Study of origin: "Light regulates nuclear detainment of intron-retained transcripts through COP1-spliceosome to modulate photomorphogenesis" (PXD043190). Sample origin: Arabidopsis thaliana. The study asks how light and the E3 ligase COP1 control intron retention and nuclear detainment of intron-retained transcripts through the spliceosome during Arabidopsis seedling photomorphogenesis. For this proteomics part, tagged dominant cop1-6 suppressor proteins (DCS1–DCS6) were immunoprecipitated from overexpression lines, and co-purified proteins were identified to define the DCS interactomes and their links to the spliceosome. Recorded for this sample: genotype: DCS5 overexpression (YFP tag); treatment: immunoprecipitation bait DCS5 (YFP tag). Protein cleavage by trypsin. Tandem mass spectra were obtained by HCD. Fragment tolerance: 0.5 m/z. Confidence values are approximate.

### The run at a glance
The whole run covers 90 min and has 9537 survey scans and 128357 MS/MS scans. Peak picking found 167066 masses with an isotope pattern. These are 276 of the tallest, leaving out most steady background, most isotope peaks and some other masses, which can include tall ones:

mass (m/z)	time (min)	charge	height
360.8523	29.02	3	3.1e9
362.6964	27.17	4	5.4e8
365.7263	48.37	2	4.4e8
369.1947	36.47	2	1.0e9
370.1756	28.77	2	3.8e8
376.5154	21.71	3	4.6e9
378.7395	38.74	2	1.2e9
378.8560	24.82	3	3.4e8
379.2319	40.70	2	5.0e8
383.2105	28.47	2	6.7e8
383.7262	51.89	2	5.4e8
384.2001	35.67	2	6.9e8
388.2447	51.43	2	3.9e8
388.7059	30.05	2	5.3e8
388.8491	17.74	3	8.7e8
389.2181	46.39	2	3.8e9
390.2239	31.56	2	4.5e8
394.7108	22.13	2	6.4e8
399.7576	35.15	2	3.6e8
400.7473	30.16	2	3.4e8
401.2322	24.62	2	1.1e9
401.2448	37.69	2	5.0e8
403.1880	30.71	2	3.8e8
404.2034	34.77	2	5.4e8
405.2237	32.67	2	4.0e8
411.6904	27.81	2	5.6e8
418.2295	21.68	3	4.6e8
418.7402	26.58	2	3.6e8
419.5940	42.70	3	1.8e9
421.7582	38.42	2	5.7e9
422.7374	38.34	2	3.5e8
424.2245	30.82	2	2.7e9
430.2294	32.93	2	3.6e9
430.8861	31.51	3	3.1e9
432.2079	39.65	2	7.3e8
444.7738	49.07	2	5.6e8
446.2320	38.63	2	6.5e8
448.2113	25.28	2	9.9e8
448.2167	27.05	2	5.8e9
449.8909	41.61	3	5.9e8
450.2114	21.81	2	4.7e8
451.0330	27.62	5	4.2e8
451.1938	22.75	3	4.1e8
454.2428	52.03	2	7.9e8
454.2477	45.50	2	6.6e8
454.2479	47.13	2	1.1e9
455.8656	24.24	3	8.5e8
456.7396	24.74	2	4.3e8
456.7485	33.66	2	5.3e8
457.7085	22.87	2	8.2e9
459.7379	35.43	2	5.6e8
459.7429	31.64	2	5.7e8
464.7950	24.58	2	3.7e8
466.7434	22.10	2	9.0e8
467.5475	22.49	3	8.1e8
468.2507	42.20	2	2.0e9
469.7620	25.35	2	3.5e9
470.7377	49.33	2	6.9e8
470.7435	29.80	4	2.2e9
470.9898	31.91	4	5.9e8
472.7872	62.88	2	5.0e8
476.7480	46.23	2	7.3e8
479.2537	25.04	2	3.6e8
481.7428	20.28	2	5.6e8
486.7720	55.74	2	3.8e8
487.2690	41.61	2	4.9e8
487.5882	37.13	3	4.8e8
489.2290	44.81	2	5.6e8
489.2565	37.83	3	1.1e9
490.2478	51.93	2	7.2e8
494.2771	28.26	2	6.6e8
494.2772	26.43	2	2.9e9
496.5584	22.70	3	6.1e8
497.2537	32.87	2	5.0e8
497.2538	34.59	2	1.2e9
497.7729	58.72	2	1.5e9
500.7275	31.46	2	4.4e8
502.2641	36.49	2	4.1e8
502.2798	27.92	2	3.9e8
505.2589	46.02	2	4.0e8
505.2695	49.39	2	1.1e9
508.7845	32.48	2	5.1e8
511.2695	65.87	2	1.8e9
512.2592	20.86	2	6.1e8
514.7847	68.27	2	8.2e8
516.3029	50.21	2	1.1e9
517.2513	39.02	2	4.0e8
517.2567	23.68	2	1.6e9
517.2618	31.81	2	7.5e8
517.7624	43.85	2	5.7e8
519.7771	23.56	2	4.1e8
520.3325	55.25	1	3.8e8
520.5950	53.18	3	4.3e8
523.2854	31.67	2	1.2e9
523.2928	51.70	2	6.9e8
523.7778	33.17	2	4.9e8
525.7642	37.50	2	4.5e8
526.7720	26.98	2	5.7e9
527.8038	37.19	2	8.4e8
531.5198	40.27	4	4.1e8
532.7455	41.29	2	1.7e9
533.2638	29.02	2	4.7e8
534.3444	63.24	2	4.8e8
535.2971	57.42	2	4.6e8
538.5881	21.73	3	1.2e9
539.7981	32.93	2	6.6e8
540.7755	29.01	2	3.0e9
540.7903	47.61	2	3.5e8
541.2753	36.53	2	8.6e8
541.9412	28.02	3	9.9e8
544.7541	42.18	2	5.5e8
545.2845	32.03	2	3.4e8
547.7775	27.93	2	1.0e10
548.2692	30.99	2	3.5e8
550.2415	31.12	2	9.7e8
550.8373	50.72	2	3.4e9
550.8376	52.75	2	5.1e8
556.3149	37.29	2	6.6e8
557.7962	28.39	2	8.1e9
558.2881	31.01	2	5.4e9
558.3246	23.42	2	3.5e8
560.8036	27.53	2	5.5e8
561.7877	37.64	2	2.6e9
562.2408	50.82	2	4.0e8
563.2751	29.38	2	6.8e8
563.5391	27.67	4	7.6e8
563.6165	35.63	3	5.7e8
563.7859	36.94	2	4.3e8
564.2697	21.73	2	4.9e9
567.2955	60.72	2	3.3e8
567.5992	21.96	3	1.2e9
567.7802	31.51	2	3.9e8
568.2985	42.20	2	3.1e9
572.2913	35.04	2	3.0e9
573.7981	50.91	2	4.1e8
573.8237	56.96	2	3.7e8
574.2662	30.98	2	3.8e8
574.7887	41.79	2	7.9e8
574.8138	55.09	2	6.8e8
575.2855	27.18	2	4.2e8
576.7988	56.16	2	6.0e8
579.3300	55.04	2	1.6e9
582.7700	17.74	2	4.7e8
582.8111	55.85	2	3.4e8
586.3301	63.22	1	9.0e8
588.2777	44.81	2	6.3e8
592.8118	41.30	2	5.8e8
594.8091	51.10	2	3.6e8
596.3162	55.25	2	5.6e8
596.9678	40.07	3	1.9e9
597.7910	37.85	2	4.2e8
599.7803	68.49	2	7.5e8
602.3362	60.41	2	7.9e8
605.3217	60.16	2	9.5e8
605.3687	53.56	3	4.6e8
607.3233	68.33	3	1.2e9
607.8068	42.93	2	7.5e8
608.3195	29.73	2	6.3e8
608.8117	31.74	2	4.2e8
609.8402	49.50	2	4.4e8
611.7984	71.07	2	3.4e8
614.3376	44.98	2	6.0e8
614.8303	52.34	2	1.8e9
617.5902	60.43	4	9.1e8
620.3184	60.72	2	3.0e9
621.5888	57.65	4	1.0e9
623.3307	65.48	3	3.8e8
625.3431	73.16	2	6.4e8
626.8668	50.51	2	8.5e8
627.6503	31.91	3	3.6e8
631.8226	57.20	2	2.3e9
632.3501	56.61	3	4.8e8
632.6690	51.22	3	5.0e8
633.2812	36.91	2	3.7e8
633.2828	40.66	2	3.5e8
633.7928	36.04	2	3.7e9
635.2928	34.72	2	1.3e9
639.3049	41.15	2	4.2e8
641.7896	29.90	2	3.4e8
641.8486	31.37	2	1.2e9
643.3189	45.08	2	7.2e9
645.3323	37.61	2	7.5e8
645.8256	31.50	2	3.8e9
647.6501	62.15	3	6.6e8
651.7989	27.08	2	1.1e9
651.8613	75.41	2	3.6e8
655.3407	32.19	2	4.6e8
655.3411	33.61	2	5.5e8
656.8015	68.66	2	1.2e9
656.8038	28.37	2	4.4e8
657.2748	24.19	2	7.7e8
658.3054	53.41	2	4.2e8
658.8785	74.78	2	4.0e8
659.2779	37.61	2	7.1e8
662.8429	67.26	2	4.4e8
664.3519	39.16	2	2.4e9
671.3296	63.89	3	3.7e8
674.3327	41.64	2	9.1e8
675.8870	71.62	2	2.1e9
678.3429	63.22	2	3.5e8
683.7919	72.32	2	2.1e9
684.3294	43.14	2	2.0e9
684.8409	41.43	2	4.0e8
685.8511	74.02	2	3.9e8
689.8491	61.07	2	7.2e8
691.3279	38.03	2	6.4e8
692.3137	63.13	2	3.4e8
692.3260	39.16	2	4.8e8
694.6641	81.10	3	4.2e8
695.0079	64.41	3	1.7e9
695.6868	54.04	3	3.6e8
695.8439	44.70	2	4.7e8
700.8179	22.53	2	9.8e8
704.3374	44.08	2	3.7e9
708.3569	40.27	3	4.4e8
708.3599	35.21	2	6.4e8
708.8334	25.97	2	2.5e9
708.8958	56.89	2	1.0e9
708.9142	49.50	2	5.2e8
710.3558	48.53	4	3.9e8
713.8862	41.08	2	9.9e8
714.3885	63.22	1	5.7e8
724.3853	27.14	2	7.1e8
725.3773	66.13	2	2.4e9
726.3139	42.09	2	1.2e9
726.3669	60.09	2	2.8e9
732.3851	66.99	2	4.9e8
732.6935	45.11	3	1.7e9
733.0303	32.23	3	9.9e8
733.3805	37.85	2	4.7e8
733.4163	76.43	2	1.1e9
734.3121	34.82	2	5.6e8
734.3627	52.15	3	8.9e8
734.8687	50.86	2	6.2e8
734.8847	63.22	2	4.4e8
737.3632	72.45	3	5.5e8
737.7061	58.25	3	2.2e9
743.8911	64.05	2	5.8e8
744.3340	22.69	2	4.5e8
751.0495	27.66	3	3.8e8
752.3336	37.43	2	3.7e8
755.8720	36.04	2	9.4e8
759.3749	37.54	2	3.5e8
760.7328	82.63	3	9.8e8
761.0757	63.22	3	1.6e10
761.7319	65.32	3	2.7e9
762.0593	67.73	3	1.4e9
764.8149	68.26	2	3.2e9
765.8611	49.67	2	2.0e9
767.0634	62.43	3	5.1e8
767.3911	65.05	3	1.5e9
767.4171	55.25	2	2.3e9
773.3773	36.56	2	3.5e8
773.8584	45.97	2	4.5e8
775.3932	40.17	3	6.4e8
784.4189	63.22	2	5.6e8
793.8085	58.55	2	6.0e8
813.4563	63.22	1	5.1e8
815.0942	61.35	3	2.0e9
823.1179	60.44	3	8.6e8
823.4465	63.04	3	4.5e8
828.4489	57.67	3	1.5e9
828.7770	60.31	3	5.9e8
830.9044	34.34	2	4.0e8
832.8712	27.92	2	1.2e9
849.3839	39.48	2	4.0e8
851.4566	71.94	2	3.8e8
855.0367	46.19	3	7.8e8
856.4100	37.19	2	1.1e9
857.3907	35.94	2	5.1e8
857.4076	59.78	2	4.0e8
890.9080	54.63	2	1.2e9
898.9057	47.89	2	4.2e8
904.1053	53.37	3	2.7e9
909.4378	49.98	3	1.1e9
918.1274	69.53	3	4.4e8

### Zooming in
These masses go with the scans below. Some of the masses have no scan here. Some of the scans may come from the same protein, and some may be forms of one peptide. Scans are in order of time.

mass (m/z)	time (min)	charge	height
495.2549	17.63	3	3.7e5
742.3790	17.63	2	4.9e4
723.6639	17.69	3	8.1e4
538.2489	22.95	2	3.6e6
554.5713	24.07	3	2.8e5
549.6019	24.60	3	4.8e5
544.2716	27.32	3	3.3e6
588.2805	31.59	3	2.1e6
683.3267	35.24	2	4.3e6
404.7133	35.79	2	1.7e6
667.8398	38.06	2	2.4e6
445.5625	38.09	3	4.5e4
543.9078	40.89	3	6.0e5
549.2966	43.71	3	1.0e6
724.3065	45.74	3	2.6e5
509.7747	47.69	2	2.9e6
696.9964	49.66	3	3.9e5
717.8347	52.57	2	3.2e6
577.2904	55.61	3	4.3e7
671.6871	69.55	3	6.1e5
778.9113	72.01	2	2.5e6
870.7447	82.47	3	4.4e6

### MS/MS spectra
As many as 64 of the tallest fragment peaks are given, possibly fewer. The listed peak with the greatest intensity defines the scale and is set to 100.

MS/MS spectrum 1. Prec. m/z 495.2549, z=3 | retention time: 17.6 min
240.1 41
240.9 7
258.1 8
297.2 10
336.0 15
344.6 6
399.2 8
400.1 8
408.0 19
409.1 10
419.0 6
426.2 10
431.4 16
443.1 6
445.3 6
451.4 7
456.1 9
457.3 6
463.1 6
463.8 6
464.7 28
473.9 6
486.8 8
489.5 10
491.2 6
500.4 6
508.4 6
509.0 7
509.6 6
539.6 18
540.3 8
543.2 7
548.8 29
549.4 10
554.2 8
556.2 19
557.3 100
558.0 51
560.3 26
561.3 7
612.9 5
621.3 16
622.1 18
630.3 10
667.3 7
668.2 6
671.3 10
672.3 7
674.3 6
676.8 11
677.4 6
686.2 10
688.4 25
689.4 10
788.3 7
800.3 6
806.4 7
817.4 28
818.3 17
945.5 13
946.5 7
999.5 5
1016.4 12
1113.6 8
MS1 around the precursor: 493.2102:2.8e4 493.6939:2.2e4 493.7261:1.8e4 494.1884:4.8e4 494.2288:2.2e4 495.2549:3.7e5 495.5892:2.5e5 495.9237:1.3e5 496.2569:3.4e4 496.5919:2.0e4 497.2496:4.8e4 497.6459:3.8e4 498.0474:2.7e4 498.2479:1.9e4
Interpreted peaks:
- 431.4: y3
- 560.3: y4
- 688.4: y5
- 817.4: y6
- 945.5: y7
- 1016.4: y8
- 509.0: y8(2+)
- 1113.6: y9
- 557.3: y9(2+)
- 621.3: y10(2+)
- 686.2: y11(2+)
- 667.3: b6
- 671.3: y5-NH3
- 999.5: y8-NH3
- 676.8: y11-H2O(2+)
- 489.5: p-H2O(3+)
- 561.3: y4 iso1
- 689.4: y5 iso1
- 818.3: y6 iso1
- 946.5: y7 iso1
Peptide: (ac)-AEKPAQEQEQKR
Chance of being right: 99%
Protein: Serine/threonine-protein phosphatase PP1 isozyme 1 (TOPP1, P30366)

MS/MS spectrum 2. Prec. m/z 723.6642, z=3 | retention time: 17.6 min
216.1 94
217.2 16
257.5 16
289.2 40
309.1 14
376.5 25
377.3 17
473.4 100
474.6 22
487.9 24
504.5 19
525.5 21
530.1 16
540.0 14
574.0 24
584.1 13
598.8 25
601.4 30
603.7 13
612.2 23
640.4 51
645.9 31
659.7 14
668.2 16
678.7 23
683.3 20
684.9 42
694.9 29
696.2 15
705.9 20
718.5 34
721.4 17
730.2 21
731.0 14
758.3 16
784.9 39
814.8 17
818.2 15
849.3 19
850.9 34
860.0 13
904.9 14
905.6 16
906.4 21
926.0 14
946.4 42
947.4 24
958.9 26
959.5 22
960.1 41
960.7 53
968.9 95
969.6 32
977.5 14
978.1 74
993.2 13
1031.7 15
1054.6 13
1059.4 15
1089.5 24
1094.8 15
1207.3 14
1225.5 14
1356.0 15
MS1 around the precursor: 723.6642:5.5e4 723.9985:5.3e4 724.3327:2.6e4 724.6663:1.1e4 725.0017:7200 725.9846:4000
Interpreted peaks:
- 289.2: y3
- 473.4: y5
- 601.4: y6
- 946.4: y9
- 721.4: y13(2+)
- 977.5: y17(2+)
- 694.9: y18(3+)
- 216.1: b2
- 612.2: b10(2+)
- 784.9: b13(2+)
- 849.3: b14(2+) or y15(2+)
- 947.4: y9 iso1
Peptide: SQQQQQHQTESEEQPSAAK
Chance of being right: 99%
Protein: Growth-regulating factor 3 (GRF3, Q9SJR5)

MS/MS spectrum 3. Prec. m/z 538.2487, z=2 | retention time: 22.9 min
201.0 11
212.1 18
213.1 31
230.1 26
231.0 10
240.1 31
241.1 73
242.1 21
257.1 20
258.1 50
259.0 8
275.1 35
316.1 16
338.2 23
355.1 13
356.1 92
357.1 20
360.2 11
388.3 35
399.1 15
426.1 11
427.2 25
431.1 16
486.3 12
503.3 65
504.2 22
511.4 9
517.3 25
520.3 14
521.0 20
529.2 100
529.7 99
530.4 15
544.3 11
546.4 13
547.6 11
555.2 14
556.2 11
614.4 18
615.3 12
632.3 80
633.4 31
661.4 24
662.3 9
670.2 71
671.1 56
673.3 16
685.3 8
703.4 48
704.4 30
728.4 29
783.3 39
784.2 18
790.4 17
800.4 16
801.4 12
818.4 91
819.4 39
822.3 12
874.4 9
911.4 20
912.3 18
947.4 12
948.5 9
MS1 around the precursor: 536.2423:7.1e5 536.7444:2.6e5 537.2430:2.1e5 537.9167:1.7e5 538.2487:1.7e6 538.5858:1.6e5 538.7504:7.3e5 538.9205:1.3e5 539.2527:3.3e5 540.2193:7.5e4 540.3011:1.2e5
Interpreted peaks:
- 275.1: y2
- 388.3: y3
- 503.3: y4
- 632.3: y5
- 703.4: y6
- 818.4: y7
- 947.4: y8
- 258.1: b2
- 257.1: y2-H2O
- 486.3: y4-NH3
- 800.4: y7-H2O
- 240.1: b2-H2O
- 241.1: b2-NH3
- 355.1: b3-H2O
- 356.1: b3-NH3
- 426.1: b4-H2O
- 427.2: b4-NH3
- 555.2: b5-H2O
- 783.3: b7-H2O
- 911.4: b8-H2O
- 230.1: a2
- 529.2: p-H2O(2+)
- 357.1: b3-NH3 iso1
- 504.2: y4 iso1
- 633.4: y5 iso1
- 784.2: b7-H2O iso1
- 819.4: y7 iso1
- 948.5: y8 iso1
Peptide: QEDAEDLQK
Chance of being right: 99%
Protein: Signal recognition particle subunit SRP54, chloroplastic (FFC, P37107)

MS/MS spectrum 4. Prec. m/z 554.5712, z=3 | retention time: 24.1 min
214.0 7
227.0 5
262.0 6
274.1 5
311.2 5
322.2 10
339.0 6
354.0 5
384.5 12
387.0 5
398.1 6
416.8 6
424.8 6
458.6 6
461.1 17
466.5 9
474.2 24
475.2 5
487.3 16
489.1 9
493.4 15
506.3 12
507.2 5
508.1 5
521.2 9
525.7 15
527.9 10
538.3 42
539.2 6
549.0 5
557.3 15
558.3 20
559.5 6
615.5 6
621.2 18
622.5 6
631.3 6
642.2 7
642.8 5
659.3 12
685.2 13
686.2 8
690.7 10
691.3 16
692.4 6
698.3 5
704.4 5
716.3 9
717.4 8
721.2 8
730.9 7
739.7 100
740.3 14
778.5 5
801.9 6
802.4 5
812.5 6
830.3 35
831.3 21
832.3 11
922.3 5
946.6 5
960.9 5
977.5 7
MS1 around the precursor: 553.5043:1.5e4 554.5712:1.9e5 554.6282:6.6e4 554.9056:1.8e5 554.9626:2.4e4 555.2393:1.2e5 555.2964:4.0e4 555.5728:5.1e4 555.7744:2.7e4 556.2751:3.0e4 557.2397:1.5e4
Interpreted peaks:
- 322.2: y2
- 538.3: y4
- 685.2: y5
- 832.3: y6
- 474.2: y7(2+)
- 525.7: y13(3+)
- 487.3: b4
- 558.3: b5
- 659.3: b6
- 716.3: b7
- 830.3: b8
- 977.5: b9
- 489.1: b9(2+)
- 521.2: y4-NH3
- 493.4: y8-H2O(2+)
- 698.3: b7-H2O
- 631.3: a6
- 539.2: y4 iso1
- 831.3: b8 iso1
Peptide: SRQDATGNFM(ox)SEM(ox)R
Chance of being right: 99%
Protein: UDP-glycosyltransferase 75D1 (UGT75D1, O23406)

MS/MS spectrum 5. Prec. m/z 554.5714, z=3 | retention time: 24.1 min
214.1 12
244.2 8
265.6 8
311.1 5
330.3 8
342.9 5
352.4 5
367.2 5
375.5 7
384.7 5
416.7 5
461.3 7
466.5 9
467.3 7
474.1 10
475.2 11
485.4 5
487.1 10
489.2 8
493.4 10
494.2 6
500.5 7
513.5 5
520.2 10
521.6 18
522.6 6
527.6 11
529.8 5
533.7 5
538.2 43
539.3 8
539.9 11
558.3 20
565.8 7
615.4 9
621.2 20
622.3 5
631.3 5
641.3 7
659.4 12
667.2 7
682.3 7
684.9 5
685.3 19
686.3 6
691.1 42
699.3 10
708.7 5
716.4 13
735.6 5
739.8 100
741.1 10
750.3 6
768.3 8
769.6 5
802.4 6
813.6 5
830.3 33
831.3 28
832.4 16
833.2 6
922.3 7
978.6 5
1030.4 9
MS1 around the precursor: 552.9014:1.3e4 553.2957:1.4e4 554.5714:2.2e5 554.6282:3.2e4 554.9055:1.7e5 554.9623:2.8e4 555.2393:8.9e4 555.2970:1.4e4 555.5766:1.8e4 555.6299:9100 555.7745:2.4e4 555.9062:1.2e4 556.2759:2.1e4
The same precursor as scan 4 and at about the same time. Shared peaks include scan 4's b6, b7, b8, b9(2+), y4, y5, y6 and y7(2+).
Interpreted peaks:
- 538.2: y4
- 685.3: y5
- 832.4: y6
- 416.7: y6(2+)
- 474.1: y7(2+)
- 487.1: b4
- 558.3: b5
- 659.4: b6
- 330.3: b6(2+)
- 716.4: b7
- 830.3: b8
- 489.2: b9(2+)
- 520.2: y4-H2O
- 493.4: y8-H2O(2+)
- 641.3: b6-H2O
- 699.3: b7-NH3
- 631.3: a6
- 244.2: b2 or b4(2+)
- 539.3: y4 iso1
- 686.3: y5 iso1
- 833.2: y6 iso1
Peptide: SRQDATGNFM(ox)SEM(ox)R
Chance of being right: 99%
Protein: UDP-glycosyltransferase 75D1 (UGT75D1, O23406)

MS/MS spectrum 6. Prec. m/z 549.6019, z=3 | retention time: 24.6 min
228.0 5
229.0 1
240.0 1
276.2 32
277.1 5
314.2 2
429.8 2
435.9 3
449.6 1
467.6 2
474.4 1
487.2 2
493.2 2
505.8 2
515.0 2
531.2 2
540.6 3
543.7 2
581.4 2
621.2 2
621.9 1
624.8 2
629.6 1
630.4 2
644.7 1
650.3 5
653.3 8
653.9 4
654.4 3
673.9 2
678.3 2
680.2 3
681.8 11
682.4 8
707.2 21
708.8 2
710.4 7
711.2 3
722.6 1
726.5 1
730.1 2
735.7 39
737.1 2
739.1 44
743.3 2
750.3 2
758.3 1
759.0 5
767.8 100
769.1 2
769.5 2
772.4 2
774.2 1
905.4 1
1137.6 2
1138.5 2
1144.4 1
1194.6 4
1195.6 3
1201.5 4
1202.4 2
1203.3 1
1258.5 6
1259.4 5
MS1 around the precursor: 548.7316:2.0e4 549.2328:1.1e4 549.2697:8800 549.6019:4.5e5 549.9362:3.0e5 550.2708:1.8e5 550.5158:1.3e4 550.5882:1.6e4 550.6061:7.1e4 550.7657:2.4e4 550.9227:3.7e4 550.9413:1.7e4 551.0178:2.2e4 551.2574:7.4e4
Interpreted peaks:
- 276.2: y2
- 653.3: y12(2+)
- 681.8: y13(2+)
- 710.4: y14(2+)
- 739.1: y15(2+)
- 767.8: y16(2+)
- 228.0: b3
- 543.7: p-H2O(3+)
Peptide: LGGGGGSTRPM(ox)APTDTR
Chance of being right: 99%
Protein: Zinc finger CCCH domain-containing protein 63 (ZFWD2, Q9FNZ1)

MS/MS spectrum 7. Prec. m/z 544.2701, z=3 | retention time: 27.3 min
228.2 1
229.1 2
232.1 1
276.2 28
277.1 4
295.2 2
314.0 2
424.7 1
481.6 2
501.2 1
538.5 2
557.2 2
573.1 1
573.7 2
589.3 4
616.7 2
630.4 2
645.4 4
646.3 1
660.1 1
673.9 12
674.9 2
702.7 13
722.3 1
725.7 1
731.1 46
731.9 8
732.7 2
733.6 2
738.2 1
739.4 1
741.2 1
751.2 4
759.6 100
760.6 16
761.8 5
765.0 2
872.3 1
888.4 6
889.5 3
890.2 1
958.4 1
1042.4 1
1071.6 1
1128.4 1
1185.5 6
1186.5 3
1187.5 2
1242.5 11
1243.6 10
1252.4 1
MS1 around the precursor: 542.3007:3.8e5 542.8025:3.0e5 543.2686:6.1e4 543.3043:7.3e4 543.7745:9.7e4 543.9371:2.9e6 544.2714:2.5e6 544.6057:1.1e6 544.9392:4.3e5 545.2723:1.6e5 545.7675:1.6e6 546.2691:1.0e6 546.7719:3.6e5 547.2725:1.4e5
Against scan 6, the neutral mass is about 16.00 Da lighter. Recurring here: scan 6's y2. Moved by the same mass, divided by the ion's charge: scan 6's y12(2+) to 645.4, y13(2+) to 673.9, y14(2+) to 702.7, y15(2+) to 731.1, y16(2+) to 759.6.
Interpreted peaks:
- 276.2: y2
- 589.3: y5
- 295.2: y5(2+)
- 888.4: y8
- 616.7: y11(2+)
- 645.4: y12(2+)
- 673.9: y13(2+)
- 702.7: y14(2+)
- 731.1: y15(2+)
- 759.6: y16(2+)
- 889.5: y8 iso1
Peptide: LGGGGGSTRPMAPTDTR
Chance of being right: 99%
Protein: Zinc finger CCCH domain-containing protein 63 (ZFWD2, Q9FNZ1)

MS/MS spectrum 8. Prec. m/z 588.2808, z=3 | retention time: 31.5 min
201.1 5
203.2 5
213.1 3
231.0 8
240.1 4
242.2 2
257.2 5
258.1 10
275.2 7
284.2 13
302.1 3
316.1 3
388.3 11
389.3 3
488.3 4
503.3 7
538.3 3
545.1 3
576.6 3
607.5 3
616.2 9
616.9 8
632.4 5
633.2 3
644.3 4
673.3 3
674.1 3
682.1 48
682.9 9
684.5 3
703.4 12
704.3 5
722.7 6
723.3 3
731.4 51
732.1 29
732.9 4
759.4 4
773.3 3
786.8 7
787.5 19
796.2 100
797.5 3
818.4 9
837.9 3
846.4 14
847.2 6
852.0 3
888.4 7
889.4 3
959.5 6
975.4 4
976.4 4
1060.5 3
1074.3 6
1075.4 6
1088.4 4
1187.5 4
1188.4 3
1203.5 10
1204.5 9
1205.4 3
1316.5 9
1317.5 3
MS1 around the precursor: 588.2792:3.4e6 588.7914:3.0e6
Compared with scan 3, this peptide measures about 687.34 Da heavier. The peaks in common include scan 3's y2, y3, y4, y5, y6 and y7.
Interpreted peaks:
- 275.2: y2
- 388.3: y3
- 503.3: y4
- 632.4: y5
- 703.4: y6
- 818.4: y7
- 538.3: y9(2+)
- 616.2: y10(2+)
- 682.1: y11(2+)
- 731.4: y12(2+)
- 796.2: y13(2+)
- 846.4: y14(2+)
- 302.1: b3
- 1060.5: b9
- 257.2: y2-H2O
- 258.1: y2-NH3
- 284.2: b3-H2O
- 389.3: y3 iso1
- 704.3: y6 iso1
Peptide: ATEVMRQEDAEDLQK
Chance of being right: 99%
Protein: Signal recognition particle subunit SRP54, chloroplastic (FFC, P37107)

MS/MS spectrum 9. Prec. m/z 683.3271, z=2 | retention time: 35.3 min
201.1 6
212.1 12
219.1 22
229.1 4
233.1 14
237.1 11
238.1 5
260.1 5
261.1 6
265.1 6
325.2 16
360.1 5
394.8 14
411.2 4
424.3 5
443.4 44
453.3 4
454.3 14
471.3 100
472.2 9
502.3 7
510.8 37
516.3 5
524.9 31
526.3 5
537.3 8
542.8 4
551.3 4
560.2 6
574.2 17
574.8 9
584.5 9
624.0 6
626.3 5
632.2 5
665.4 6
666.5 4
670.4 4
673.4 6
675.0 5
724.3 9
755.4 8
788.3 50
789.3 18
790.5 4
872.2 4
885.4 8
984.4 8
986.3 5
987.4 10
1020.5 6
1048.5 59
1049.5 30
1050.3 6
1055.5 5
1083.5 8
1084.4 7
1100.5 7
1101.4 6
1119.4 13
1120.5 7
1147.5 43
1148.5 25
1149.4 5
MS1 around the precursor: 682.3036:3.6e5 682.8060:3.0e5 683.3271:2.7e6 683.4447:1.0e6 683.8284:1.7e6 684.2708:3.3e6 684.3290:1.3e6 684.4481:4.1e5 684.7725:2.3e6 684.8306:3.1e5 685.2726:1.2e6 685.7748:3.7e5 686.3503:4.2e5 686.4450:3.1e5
Interpreted peaks:
- 219.1: y2
- 325.2: b3
- 526.3: b5
- 673.4: b6
- 788.3: b7
- 394.8: b7(2+)
- 885.4: b8
- 443.4: b8(2+)
- 1048.5: b9
- 524.9: b9(2+)
- 1147.5: b10
- 574.2: b10(2+)
- 201.1: y2-H2O
- 237.1: b2-NH3
- 1020.5: a9
- 789.3: b7 iso1
- 1049.5: b9 iso1
- 1148.5: b10 iso1
Peptide: RPASNM(ox)DPYVVT
Chance of being right: 99%
Protein: Glutamine synthetase cytosolic isozyme 1-2 (GLN1-2, Q8LCE1) (or a close relative)

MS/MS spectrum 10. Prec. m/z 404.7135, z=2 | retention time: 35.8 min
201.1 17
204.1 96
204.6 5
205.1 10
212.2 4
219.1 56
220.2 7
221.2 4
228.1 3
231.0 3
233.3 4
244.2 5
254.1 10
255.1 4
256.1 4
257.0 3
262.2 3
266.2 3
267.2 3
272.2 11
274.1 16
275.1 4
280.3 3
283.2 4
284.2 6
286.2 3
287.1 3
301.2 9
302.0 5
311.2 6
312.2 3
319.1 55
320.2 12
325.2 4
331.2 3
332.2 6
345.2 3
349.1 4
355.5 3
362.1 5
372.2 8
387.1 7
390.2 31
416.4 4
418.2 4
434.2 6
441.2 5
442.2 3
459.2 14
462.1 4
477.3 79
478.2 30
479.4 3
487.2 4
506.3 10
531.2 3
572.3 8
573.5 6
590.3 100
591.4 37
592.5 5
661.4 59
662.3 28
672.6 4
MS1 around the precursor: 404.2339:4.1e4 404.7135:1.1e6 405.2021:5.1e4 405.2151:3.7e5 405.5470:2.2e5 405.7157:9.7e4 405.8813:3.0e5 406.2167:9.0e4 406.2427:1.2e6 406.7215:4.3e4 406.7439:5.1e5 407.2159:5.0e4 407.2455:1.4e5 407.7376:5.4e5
Interpreted peaks:
- 204.1: y2
- 319.1: y3
- 390.2: y4
- 477.3: y5
- 590.3: y6
- 661.4: y7
- 219.1: b2
- 332.2: b3
- 662.3: b7
- 301.2: y3-H2O
- 372.2: y4-H2O
- 459.2: y5-H2O
- 572.3: y6-H2O
- 201.1: b2-H2O
- 478.2: y5 iso1
- 591.4: y6 iso1
Peptide: FALSADGK
Chance of being right: 99%
Protein: Phosphoglucan phosphatase LSF1, chloroplastic (LSF1, F4J117)

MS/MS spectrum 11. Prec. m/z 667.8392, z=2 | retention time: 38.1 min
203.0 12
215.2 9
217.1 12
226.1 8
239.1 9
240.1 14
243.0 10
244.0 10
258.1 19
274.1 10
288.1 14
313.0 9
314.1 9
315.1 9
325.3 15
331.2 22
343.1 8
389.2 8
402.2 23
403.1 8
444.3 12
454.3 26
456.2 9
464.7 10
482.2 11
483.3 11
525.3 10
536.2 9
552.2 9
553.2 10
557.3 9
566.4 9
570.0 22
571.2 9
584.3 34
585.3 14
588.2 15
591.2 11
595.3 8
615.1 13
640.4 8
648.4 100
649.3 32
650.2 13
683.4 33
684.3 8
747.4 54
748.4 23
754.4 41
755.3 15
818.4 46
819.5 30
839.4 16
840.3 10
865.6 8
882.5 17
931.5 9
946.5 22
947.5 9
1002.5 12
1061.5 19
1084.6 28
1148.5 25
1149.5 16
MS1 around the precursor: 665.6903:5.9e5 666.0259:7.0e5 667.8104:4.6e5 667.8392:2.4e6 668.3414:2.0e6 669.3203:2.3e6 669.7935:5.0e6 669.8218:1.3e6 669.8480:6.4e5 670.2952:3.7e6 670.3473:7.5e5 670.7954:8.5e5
Interpreted peaks:
- 288.1: y2
- 444.3: y4
- 591.2: y5
- 648.4: y6
- 747.4: y7
- 818.4: y8
- 946.5: y9
- 1061.5: y10
- 1148.5: y11
- 274.1: b3
- 389.2: b4
- 588.2: b6
- 649.3: y6 iso1
- 748.4: y7 iso1
- 819.5: y8 iso1
- 947.5: y9 iso1
- 1149.5: y11 iso1
Peptide: SVSDQAVGM(ox)GVIR
Chance of being right: 99%
Protein: Signal recognition particle subunit SRP54, chloroplastic (FFC, P37107)

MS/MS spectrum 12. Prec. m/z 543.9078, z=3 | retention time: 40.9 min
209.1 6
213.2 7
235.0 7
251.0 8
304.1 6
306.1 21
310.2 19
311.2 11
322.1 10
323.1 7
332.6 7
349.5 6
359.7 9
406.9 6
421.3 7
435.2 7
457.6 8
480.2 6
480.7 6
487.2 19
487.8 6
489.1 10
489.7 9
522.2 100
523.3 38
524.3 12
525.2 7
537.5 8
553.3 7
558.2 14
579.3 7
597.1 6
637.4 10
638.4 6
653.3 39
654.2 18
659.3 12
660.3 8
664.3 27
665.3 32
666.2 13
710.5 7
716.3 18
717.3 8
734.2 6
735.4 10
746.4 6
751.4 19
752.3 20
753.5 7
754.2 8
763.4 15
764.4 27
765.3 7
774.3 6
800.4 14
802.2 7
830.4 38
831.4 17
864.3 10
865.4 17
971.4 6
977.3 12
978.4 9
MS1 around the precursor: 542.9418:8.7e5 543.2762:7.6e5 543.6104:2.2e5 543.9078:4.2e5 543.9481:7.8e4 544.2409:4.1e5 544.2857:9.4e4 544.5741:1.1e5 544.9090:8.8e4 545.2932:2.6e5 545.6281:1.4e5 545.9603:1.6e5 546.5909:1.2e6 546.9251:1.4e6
Against scan 4, this peptide measures about 31.99 Da lighter. Recurring here: that scan's b4, b5, b6, b7, b8, b9 and b9(2+). Shifted by that mass: that scan's y5 to 653.3, y6 to 800.4.
Interpreted peaks:
- 306.1: y2
- 435.2: y3
- 522.2: y4
- 653.3: y5
- 800.4: y6
- 457.6: y7(2+)
- 971.4: y8
- 487.2: b4
- 558.2: b5
- 659.3: b6
- 716.3: b7
- 830.4: b8
- 977.3: b9
- 489.1: b9(2+)
- 523.3: y4 iso1
- 654.2: y5 iso1
- 717.3: b7 iso1
- 831.4: b8 iso1
- 978.4: b9 iso1
Peptide: SRQDATGNFMSEMR
Chance of being right: 99%
Protein: UDP-glycosyltransferase 75D1 (UGT75D1, O23406)

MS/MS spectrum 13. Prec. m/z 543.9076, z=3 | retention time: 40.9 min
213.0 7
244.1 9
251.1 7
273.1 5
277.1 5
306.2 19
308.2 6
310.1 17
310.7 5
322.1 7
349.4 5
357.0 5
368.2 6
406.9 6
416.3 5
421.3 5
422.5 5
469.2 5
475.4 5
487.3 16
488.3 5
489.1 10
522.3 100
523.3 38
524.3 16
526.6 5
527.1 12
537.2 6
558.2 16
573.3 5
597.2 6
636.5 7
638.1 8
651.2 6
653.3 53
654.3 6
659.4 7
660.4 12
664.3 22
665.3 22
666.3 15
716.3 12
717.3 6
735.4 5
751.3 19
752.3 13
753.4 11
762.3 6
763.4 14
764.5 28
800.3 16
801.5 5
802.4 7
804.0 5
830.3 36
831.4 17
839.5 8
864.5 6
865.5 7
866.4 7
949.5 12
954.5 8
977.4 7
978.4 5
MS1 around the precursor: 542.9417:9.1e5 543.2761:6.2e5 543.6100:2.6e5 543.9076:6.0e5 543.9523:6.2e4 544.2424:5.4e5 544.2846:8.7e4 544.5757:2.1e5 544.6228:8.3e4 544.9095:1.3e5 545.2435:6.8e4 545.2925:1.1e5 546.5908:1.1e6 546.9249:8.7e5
The same precursor as scan 12 and at about the same time. The peaks in common include that scan's b7, b8, b9, b9(2+), y2, y4, y5 and y6.
Interpreted peaks:
- 306.2: y2
- 522.3: y4
- 653.3: y5
- 800.3: y6
- 244.1: b2
- 487.3: b4
- 558.2: b5
- 659.4: b6
- 716.3: b7
- 830.3: b8
- 977.4: b9
- 489.1: b9(2+)
- 469.2: b4-H2O
- 488.3: b4 iso1
- 523.3: y4 iso1
- 654.3: y5 iso1
- 717.3: b7 iso1
- 801.5: y6 iso1
- 831.4: b8 iso1
- 978.4: b9 iso1
Peptide: SRQDATGNFMSEMR
Chance of being right: 99%
Protein: UDP-glycosyltransferase 75D1 (UGT75D1, O23406)

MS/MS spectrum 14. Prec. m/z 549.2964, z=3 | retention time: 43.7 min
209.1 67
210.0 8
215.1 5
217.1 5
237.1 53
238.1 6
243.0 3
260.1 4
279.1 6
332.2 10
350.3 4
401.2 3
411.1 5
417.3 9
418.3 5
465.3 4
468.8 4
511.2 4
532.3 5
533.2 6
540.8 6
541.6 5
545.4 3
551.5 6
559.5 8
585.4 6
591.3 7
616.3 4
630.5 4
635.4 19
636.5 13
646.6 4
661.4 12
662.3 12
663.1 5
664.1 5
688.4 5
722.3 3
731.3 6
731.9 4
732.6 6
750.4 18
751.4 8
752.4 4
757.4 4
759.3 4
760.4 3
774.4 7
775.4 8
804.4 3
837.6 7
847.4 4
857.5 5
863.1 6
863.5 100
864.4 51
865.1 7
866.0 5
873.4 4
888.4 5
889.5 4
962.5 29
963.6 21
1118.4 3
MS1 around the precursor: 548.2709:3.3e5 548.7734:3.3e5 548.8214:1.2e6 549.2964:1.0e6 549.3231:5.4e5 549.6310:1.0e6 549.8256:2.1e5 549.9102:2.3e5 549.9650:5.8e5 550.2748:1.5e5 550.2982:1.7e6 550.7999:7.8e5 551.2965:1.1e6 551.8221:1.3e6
Interpreted peaks:
- 417.3: y3
- 532.3: y4
- 661.4: y5
- 774.4: y6
- 559.5: y9(2+)
- 630.5: b6
- 759.3: b7
- 750.4: b13(2+)
Peptide: GKETLTELIEDNRK
Chance of being right: 99%
Protein: UDP-glycosyltransferase 75D1 (UGT75D1, O23406)

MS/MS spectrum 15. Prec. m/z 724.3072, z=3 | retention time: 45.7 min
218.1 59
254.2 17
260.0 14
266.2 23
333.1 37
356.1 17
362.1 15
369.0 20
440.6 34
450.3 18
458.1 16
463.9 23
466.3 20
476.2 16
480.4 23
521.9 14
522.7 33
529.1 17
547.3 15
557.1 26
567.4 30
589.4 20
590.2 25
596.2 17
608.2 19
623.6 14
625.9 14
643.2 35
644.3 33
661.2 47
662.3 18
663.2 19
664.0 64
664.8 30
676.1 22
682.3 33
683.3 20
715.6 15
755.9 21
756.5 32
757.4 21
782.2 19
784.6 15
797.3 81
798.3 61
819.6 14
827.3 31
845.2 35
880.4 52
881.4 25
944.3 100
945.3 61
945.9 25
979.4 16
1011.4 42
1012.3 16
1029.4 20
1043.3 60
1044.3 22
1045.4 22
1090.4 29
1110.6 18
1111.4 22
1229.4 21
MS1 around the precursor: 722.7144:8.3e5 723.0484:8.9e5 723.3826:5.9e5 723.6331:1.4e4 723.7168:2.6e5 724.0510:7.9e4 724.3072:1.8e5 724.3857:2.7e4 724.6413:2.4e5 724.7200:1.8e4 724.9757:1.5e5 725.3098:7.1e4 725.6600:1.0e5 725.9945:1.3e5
Interpreted peaks:
- 218.1: y2
- 333.1: y3
- 682.3: y6
- 797.3: y7
- 944.3: y8
- 1043.3: y9
- 1229.4: y11
- 664.0: y12(2+)
- 755.9: y14(2+)
- 476.2: b5
- 590.2: b6
- 661.2: b7
- 845.2: b9
- 1029.4: b11
- 458.1: b5-H2O
- 643.2: b7-H2O
- 827.3: b9-H2O
- 1011.4: b11-H2O
- 1111.4: b12-NH3
- 662.3: b7 iso1
- 945.3: y8 iso1
- 1012.3: b11-H2O iso1
- 1044.3: y9 iso1
Peptide: SSGDENAPSPSVVM(ox)DSDFDAK
Chance of being right: 99%
Protein: 4-hydroxy-3-methylbut-2-enyl diphosphate reductase, chloroplastic (ISPH, Q94B35)

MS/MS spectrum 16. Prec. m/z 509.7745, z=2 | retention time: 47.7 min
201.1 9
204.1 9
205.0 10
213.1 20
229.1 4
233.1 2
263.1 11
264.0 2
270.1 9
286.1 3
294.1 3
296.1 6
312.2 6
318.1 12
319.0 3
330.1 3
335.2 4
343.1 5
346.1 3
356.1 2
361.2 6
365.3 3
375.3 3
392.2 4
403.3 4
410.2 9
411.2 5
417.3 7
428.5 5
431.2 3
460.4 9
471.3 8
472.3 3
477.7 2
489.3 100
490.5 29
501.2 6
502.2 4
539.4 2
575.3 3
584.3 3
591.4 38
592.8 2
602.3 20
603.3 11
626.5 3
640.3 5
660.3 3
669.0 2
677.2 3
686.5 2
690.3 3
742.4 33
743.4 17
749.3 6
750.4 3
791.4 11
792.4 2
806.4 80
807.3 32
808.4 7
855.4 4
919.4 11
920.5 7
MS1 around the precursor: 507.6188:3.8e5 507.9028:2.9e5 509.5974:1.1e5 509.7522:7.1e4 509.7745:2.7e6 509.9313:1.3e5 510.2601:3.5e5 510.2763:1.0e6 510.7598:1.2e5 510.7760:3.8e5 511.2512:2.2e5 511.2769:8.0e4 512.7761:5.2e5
Interpreted peaks:
- 204.1: y2
- 335.2: y3
- 392.2: y4
- 489.3: y5
- 602.3: y6
- 749.3: y7
- 806.4: y8
- 919.4: y9
- 460.4: y9(2+)
- 213.1: b2
- 270.1: b3
- 417.3: b4
- 318.1: y3-NH3
- 471.3: y5-H2O
- 584.3: y6-H2O
- 750.4: y7 iso1
- 807.3: y8 iso1
- 920.5: y9 iso1
Peptide: VLGM(ox)IPGMGK
Chance of being right: 99%
Protein: Signal recognition particle subunit SRP54, chloroplastic (FFC, P37107)

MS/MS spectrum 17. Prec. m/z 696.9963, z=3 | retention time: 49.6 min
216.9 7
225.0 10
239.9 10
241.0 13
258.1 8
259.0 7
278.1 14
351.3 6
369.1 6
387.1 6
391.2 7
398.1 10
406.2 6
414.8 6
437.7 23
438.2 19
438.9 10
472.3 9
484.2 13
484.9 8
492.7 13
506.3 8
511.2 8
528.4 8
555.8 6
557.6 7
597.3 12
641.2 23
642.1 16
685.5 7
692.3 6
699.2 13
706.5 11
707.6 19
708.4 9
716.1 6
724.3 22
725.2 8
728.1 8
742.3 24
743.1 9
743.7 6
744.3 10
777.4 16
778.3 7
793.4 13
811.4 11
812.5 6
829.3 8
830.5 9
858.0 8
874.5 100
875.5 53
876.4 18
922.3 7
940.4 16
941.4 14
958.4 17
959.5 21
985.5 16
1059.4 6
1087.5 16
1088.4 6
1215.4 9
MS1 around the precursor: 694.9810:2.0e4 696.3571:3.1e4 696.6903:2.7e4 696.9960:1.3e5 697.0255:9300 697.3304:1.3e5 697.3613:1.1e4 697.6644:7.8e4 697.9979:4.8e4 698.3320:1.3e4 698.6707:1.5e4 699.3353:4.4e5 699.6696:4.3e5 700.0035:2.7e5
Interpreted peaks:
- 278.1: y2
- 391.2: y3
- 506.3: y4
- 706.5: y6
- 777.4: y7
- 874.5: y8
- 437.7: y8(2+)
- 225.0: b2
- 641.2: b6
- 742.3: b7
- 829.3: b8
- 958.4: b9
- 1087.5: b10
- 1215.4: b11
- 692.3: b13(2+)
- 985.5: y9-NH3
- 724.3: b7-H2O
- 811.4: b8-H2O
- 940.4: b9-H2O
- 725.2: b7-H2O iso1
- 778.3: y7 iso1
- 812.5: b8-H2O iso1
- 875.5: y8 iso1
- 1088.4: b10 iso1
Peptide: SHTSDLTSEEQPASLDIMK
Chance of being right: 99%
Protein: YTH domain-containing family protein (At3g13060, A0A384LL64)

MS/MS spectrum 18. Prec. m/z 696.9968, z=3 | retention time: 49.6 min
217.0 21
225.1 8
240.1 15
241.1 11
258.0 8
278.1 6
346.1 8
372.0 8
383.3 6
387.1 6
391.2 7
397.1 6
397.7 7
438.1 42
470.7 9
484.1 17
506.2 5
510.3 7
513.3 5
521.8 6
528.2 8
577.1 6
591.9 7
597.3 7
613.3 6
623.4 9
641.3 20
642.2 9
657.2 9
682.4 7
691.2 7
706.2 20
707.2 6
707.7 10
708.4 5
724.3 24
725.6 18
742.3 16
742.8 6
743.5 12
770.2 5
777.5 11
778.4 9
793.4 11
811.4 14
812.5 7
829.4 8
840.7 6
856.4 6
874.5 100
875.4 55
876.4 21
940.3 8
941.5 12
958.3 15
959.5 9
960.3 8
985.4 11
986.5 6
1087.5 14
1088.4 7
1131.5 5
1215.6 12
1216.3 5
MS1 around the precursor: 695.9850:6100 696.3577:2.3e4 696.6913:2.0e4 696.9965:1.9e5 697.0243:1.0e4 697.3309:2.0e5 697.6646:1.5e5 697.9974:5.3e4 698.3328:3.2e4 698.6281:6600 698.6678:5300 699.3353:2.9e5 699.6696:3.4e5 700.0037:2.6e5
Same precursor as scan 17 and at about the same time. The peaks in common include that scan's b11, y2, y3, y4, y6, y7, y8 and y8(2+).
Interpreted peaks:
- 278.1: y2
- 391.2: y3
- 506.2: y4
- 706.2: y6
- 777.5: y7
- 874.5: y8
- 438.1: y8(2+)
- 1131.5: y10
- 225.1: b2
- 528.2: b5
- 641.3: b6
- 742.3: b7
- 372.0: b7(2+)
- 829.4: b8
- 958.3: b9
- 1087.5: b10
- 1215.6: b11
- 657.2: b12(2+)
- 856.4: y8-H2O
- 985.4: y9-NH3
- 623.4: b6-H2O
- 724.3: b7-H2O
- 811.4: b8-H2O
- 470.7: b9-H2O(2+)
- 613.3: a6
- 642.2: b6 iso1
- 707.2: y6 iso1
- 812.5: b8-H2O iso1
- 875.4: y8 iso1
- 959.5: b9 iso1
- 986.5: y9-NH3 iso1
- 1088.4: b10 iso1
Peptide: SHTSDLTSEEQPASLDIMK
Chance of being right: 99%
Protein: YTH domain-containing family protein (At3g13060, A0A384LL64)

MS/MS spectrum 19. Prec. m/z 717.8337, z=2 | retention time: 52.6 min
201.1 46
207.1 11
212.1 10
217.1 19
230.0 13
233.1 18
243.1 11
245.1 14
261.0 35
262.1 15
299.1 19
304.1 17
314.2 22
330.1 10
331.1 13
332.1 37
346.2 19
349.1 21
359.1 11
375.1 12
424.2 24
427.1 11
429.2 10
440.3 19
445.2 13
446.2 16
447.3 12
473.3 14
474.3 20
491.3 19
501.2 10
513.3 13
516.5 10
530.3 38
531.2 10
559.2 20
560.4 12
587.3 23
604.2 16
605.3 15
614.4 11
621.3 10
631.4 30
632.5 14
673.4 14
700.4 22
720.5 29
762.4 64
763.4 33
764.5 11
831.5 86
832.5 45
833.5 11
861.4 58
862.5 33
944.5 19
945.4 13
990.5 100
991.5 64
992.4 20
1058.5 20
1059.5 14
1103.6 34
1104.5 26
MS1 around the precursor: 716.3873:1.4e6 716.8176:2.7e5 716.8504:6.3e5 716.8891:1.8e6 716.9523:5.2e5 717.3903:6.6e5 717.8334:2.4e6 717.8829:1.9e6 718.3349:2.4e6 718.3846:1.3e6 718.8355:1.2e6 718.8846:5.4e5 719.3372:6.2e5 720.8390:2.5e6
Interpreted peaks:
- 530.3: y4
- 631.4: y5
- 762.4: y6
- 861.4: y7
- 990.5: y8
- 1103.6: y9
- 201.1: b2
- 332.1: b3
- 445.2: b4
- 673.4: b6
- 513.3: y4-NH3
- 314.2: b3-H2O
- 304.1: y2 or a3
- 531.2: y4 iso1
- 632.5: y5 iso1
- 763.4: y6 iso1
- 862.5: y7 iso1
- 991.5: y8 iso1
- 1104.5: y9 iso1
Peptide: EAMIEVMTPEER
Chance of being right: 99%
Protein: Signal recognition particle subunit SRP54, chloroplastic (FFC, P37107)

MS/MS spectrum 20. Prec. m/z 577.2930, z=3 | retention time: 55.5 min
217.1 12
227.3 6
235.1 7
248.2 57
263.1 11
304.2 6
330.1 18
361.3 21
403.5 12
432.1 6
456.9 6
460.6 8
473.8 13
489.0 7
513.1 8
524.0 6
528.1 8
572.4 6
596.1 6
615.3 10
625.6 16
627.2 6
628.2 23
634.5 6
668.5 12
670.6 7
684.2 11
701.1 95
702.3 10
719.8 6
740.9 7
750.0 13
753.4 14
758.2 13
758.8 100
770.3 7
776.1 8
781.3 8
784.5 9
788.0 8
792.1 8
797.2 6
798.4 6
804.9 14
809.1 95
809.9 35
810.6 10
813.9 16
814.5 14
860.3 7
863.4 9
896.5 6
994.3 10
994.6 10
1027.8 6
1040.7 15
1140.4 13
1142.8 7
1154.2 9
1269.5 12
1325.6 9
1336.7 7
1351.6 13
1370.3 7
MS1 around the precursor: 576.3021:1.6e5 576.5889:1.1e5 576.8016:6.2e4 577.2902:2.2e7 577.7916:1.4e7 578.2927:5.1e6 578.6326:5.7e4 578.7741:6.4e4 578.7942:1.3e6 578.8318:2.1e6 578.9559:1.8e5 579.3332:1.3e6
Interpreted peaks:
- 248.2: y2
- 361.3: y3
- 896.5: y7
- 513.1: y8(2+)
- 1140.4: y9
- 627.2: y10(2+)
- 701.1: y11(2+)
- 758.8: y12(2+)
- 809.1: y13(2+)
- 330.1: b3
- 572.4: b5-H2O
- 1351.6: b11-H2O
Peptide: LTDFLDERSEYLTK
Chance of being right: 99%
Protein: 8-amino-7-oxononanoate synthase (MZB10.8, Q9SS82)

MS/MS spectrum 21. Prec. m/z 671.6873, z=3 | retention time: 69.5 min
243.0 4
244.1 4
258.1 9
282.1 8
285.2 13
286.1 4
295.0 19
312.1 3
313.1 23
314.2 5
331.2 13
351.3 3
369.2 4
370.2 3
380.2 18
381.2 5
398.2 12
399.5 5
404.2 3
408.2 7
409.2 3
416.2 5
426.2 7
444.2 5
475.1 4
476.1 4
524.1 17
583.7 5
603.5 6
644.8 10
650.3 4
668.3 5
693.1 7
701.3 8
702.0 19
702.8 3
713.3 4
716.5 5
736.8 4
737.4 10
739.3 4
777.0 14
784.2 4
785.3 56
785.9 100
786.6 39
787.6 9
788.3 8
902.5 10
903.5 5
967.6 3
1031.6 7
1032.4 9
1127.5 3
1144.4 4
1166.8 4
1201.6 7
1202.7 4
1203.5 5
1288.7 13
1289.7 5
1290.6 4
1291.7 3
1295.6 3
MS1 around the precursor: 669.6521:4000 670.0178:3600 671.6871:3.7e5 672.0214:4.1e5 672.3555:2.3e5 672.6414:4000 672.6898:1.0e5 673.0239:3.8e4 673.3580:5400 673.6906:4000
Interpreted peaks:
- 404.2: y3
- 603.5: y5
- 716.5: y6
- 902.5: y8
- 1031.6: y9
- 1201.6: y11
- 1288.7: y12
- 644.8: y12(2+)
- 785.9: y15(2+)
- 524.1: y15(3+)
- 331.2: b4
- 444.2: b5
- 258.1: y2-NH3
- 313.1: b4-H2O
- 416.2: a5
- 903.5: y8 iso1
- 1202.7: y11 iso1
- 1289.7: y12 iso1
Peptide: EGGSIPALSGLEDALKAEQK
Chance of being right: 99%
Protein: Signal recognition particle subunit SRP54, chloroplastic (FFC, P37107)

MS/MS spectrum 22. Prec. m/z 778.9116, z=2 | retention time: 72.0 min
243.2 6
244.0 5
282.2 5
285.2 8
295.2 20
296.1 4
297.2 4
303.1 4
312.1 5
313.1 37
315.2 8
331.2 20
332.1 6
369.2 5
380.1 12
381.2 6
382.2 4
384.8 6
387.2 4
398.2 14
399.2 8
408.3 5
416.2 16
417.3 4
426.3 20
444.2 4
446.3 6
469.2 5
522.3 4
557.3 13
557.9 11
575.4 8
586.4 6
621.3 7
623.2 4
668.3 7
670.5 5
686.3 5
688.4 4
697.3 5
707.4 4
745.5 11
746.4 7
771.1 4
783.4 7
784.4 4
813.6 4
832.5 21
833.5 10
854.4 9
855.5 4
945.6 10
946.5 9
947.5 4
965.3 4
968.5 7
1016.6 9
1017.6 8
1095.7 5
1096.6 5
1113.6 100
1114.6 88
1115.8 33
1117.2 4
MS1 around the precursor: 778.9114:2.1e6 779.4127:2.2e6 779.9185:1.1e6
Relative to scan 21, the neutral mass is about 456.23 Da lighter. Shared peaks include scan 21's b5. Shifted by that mass: that scan's y8 to 446.3 (y4 here), y9 to 575.4 (y5 here), y11 to 745.5 (y7 here), y12 to 832.5 (y8 here).
Interpreted peaks:
- 446.3: y4
- 575.4: y5
- 688.4: y6
- 745.5: y7
- 832.5: y8
- 945.6: y9
- 1016.6: y10
- 1113.6: y11
- 444.2: b5
- 243.2: y2-NH3
- 670.5: y6-H2O
- 1095.7: y11-H2O
- 1096.6: y11-NH3
- 313.1: b4-H2O
- 426.3: b5-H2O
- 707.4: b8-H2O
- 416.2: a5
- 331.2: b4 or y3
- 557.3: y11(2+) or y5-H2O
- 746.4: y7 iso1
- 833.5: y8 iso1
- 1114.6: y11 iso1
Peptide: EGGSIPALSGLEDALK
Chance of being right: 99%
Protein: Signal recognition particle subunit SRP54, chloroplastic (FFC, P37107)

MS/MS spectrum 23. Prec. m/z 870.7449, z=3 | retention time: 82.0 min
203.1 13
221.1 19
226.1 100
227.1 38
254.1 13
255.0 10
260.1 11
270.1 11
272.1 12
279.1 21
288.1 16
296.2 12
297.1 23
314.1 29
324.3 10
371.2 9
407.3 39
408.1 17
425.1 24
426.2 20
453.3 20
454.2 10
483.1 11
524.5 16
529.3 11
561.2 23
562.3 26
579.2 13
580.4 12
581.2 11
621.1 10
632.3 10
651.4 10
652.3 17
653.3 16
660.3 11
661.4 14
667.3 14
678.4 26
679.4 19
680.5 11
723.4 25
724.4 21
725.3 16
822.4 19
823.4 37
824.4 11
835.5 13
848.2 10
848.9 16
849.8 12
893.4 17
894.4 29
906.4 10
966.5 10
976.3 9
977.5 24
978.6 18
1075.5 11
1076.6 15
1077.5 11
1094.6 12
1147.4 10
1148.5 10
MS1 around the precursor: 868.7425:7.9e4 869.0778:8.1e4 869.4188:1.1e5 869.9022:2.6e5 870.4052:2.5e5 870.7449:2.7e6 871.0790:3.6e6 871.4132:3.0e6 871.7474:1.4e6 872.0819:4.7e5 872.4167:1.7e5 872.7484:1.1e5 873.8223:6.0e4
Interpreted peaks:
- 621.1: y5
- 678.4: y6
- 848.2: y8
- 203.1: b2
- 1075.5: b11
- 966.5: b20(2+)
- 660.3: y6-H2O
- 272.1: b3-H2O
Peptide: MASATSVIAWGSGEDGQLGLGTDEEK as its M+1 isotope
Chance of being right: 50%
Protein: UVB-resistance protein-like (Q8LEY9), if the peptide is right

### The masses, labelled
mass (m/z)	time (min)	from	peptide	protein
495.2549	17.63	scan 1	(ac)-AEKPAQEQEQKR	TOPP1
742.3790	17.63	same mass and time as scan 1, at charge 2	(ac)-AEKPAQEQEQKR	TOPP1
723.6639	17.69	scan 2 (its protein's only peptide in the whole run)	SQQQQQHQTESEEQPSAAK	GRF3 (rests on one peptide)
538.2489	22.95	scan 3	QEDAEDLQK	FFC
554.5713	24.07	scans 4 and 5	SRQDATGNFM(ox)SEM(ox)R	UGT75D1
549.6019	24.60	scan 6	LGGGGGSTRPM(ox)APTDTR	ZFWD2
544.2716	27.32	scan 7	LGGGGGSTRPMAPTDTR	ZFWD2
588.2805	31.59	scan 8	ATEVMRQEDAEDLQK	FFC
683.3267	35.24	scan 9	RPASNM(ox)DPYVVT	GLN1-2 (or a close relative)
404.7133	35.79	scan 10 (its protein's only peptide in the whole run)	FALSADGK	LSF1 (rests on one peptide)
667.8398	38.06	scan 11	SVSDQAVGM(ox)GVIR	FFC
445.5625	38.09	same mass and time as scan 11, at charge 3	SVSDQAVGM(ox)GVIR	FFC
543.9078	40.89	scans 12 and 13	SRQDATGNFMSEMR	UGT75D1
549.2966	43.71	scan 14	GKETLTELIEDNRK	UGT75D1
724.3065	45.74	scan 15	SSGDENAPSPSVVM(ox)DSDFDAK	ISPH
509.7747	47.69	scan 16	VLGM(ox)IPGMGK	FFC
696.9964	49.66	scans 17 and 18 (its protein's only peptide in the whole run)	SHTSDLTSEEQPASLDIMK	YTH domain-containing family protein (A0A384LL64) (rests on one peptide)
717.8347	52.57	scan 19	EAMIEVMTPEER	FFC
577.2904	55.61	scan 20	LTDFLDERSEYLTK	MZB10.8
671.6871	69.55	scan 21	EGGSIPALSGLEDALKAEQK	FFC
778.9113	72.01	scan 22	EGGSIPALSGLEDALK	FFC
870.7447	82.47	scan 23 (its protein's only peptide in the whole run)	MASATSVIAWGSGEDGQLGLGTDEEK as its M+1 isotope (uncertain)	UVB-resistance protein-like (Q8LEY9), if the peptide is right (rests on one peptide)

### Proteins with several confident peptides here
- Scans 3, 8, 11, 16, 19, 21 and 22: 7 peptides of Signal recognition particle subunit SRP54, chloroplastic (FFC, P37107). These scans cover residues 130-142, 382-396, 424-433, 450-461 and 510-529 of its 564 residues.
- Scans 4, 5, 12, 13 and 14: 2 peptides of UDP-glycosyltransferase 75D1 (UGT75D1, O23406). These scans cover residues 89-102 and 105-118 of its 474 residues.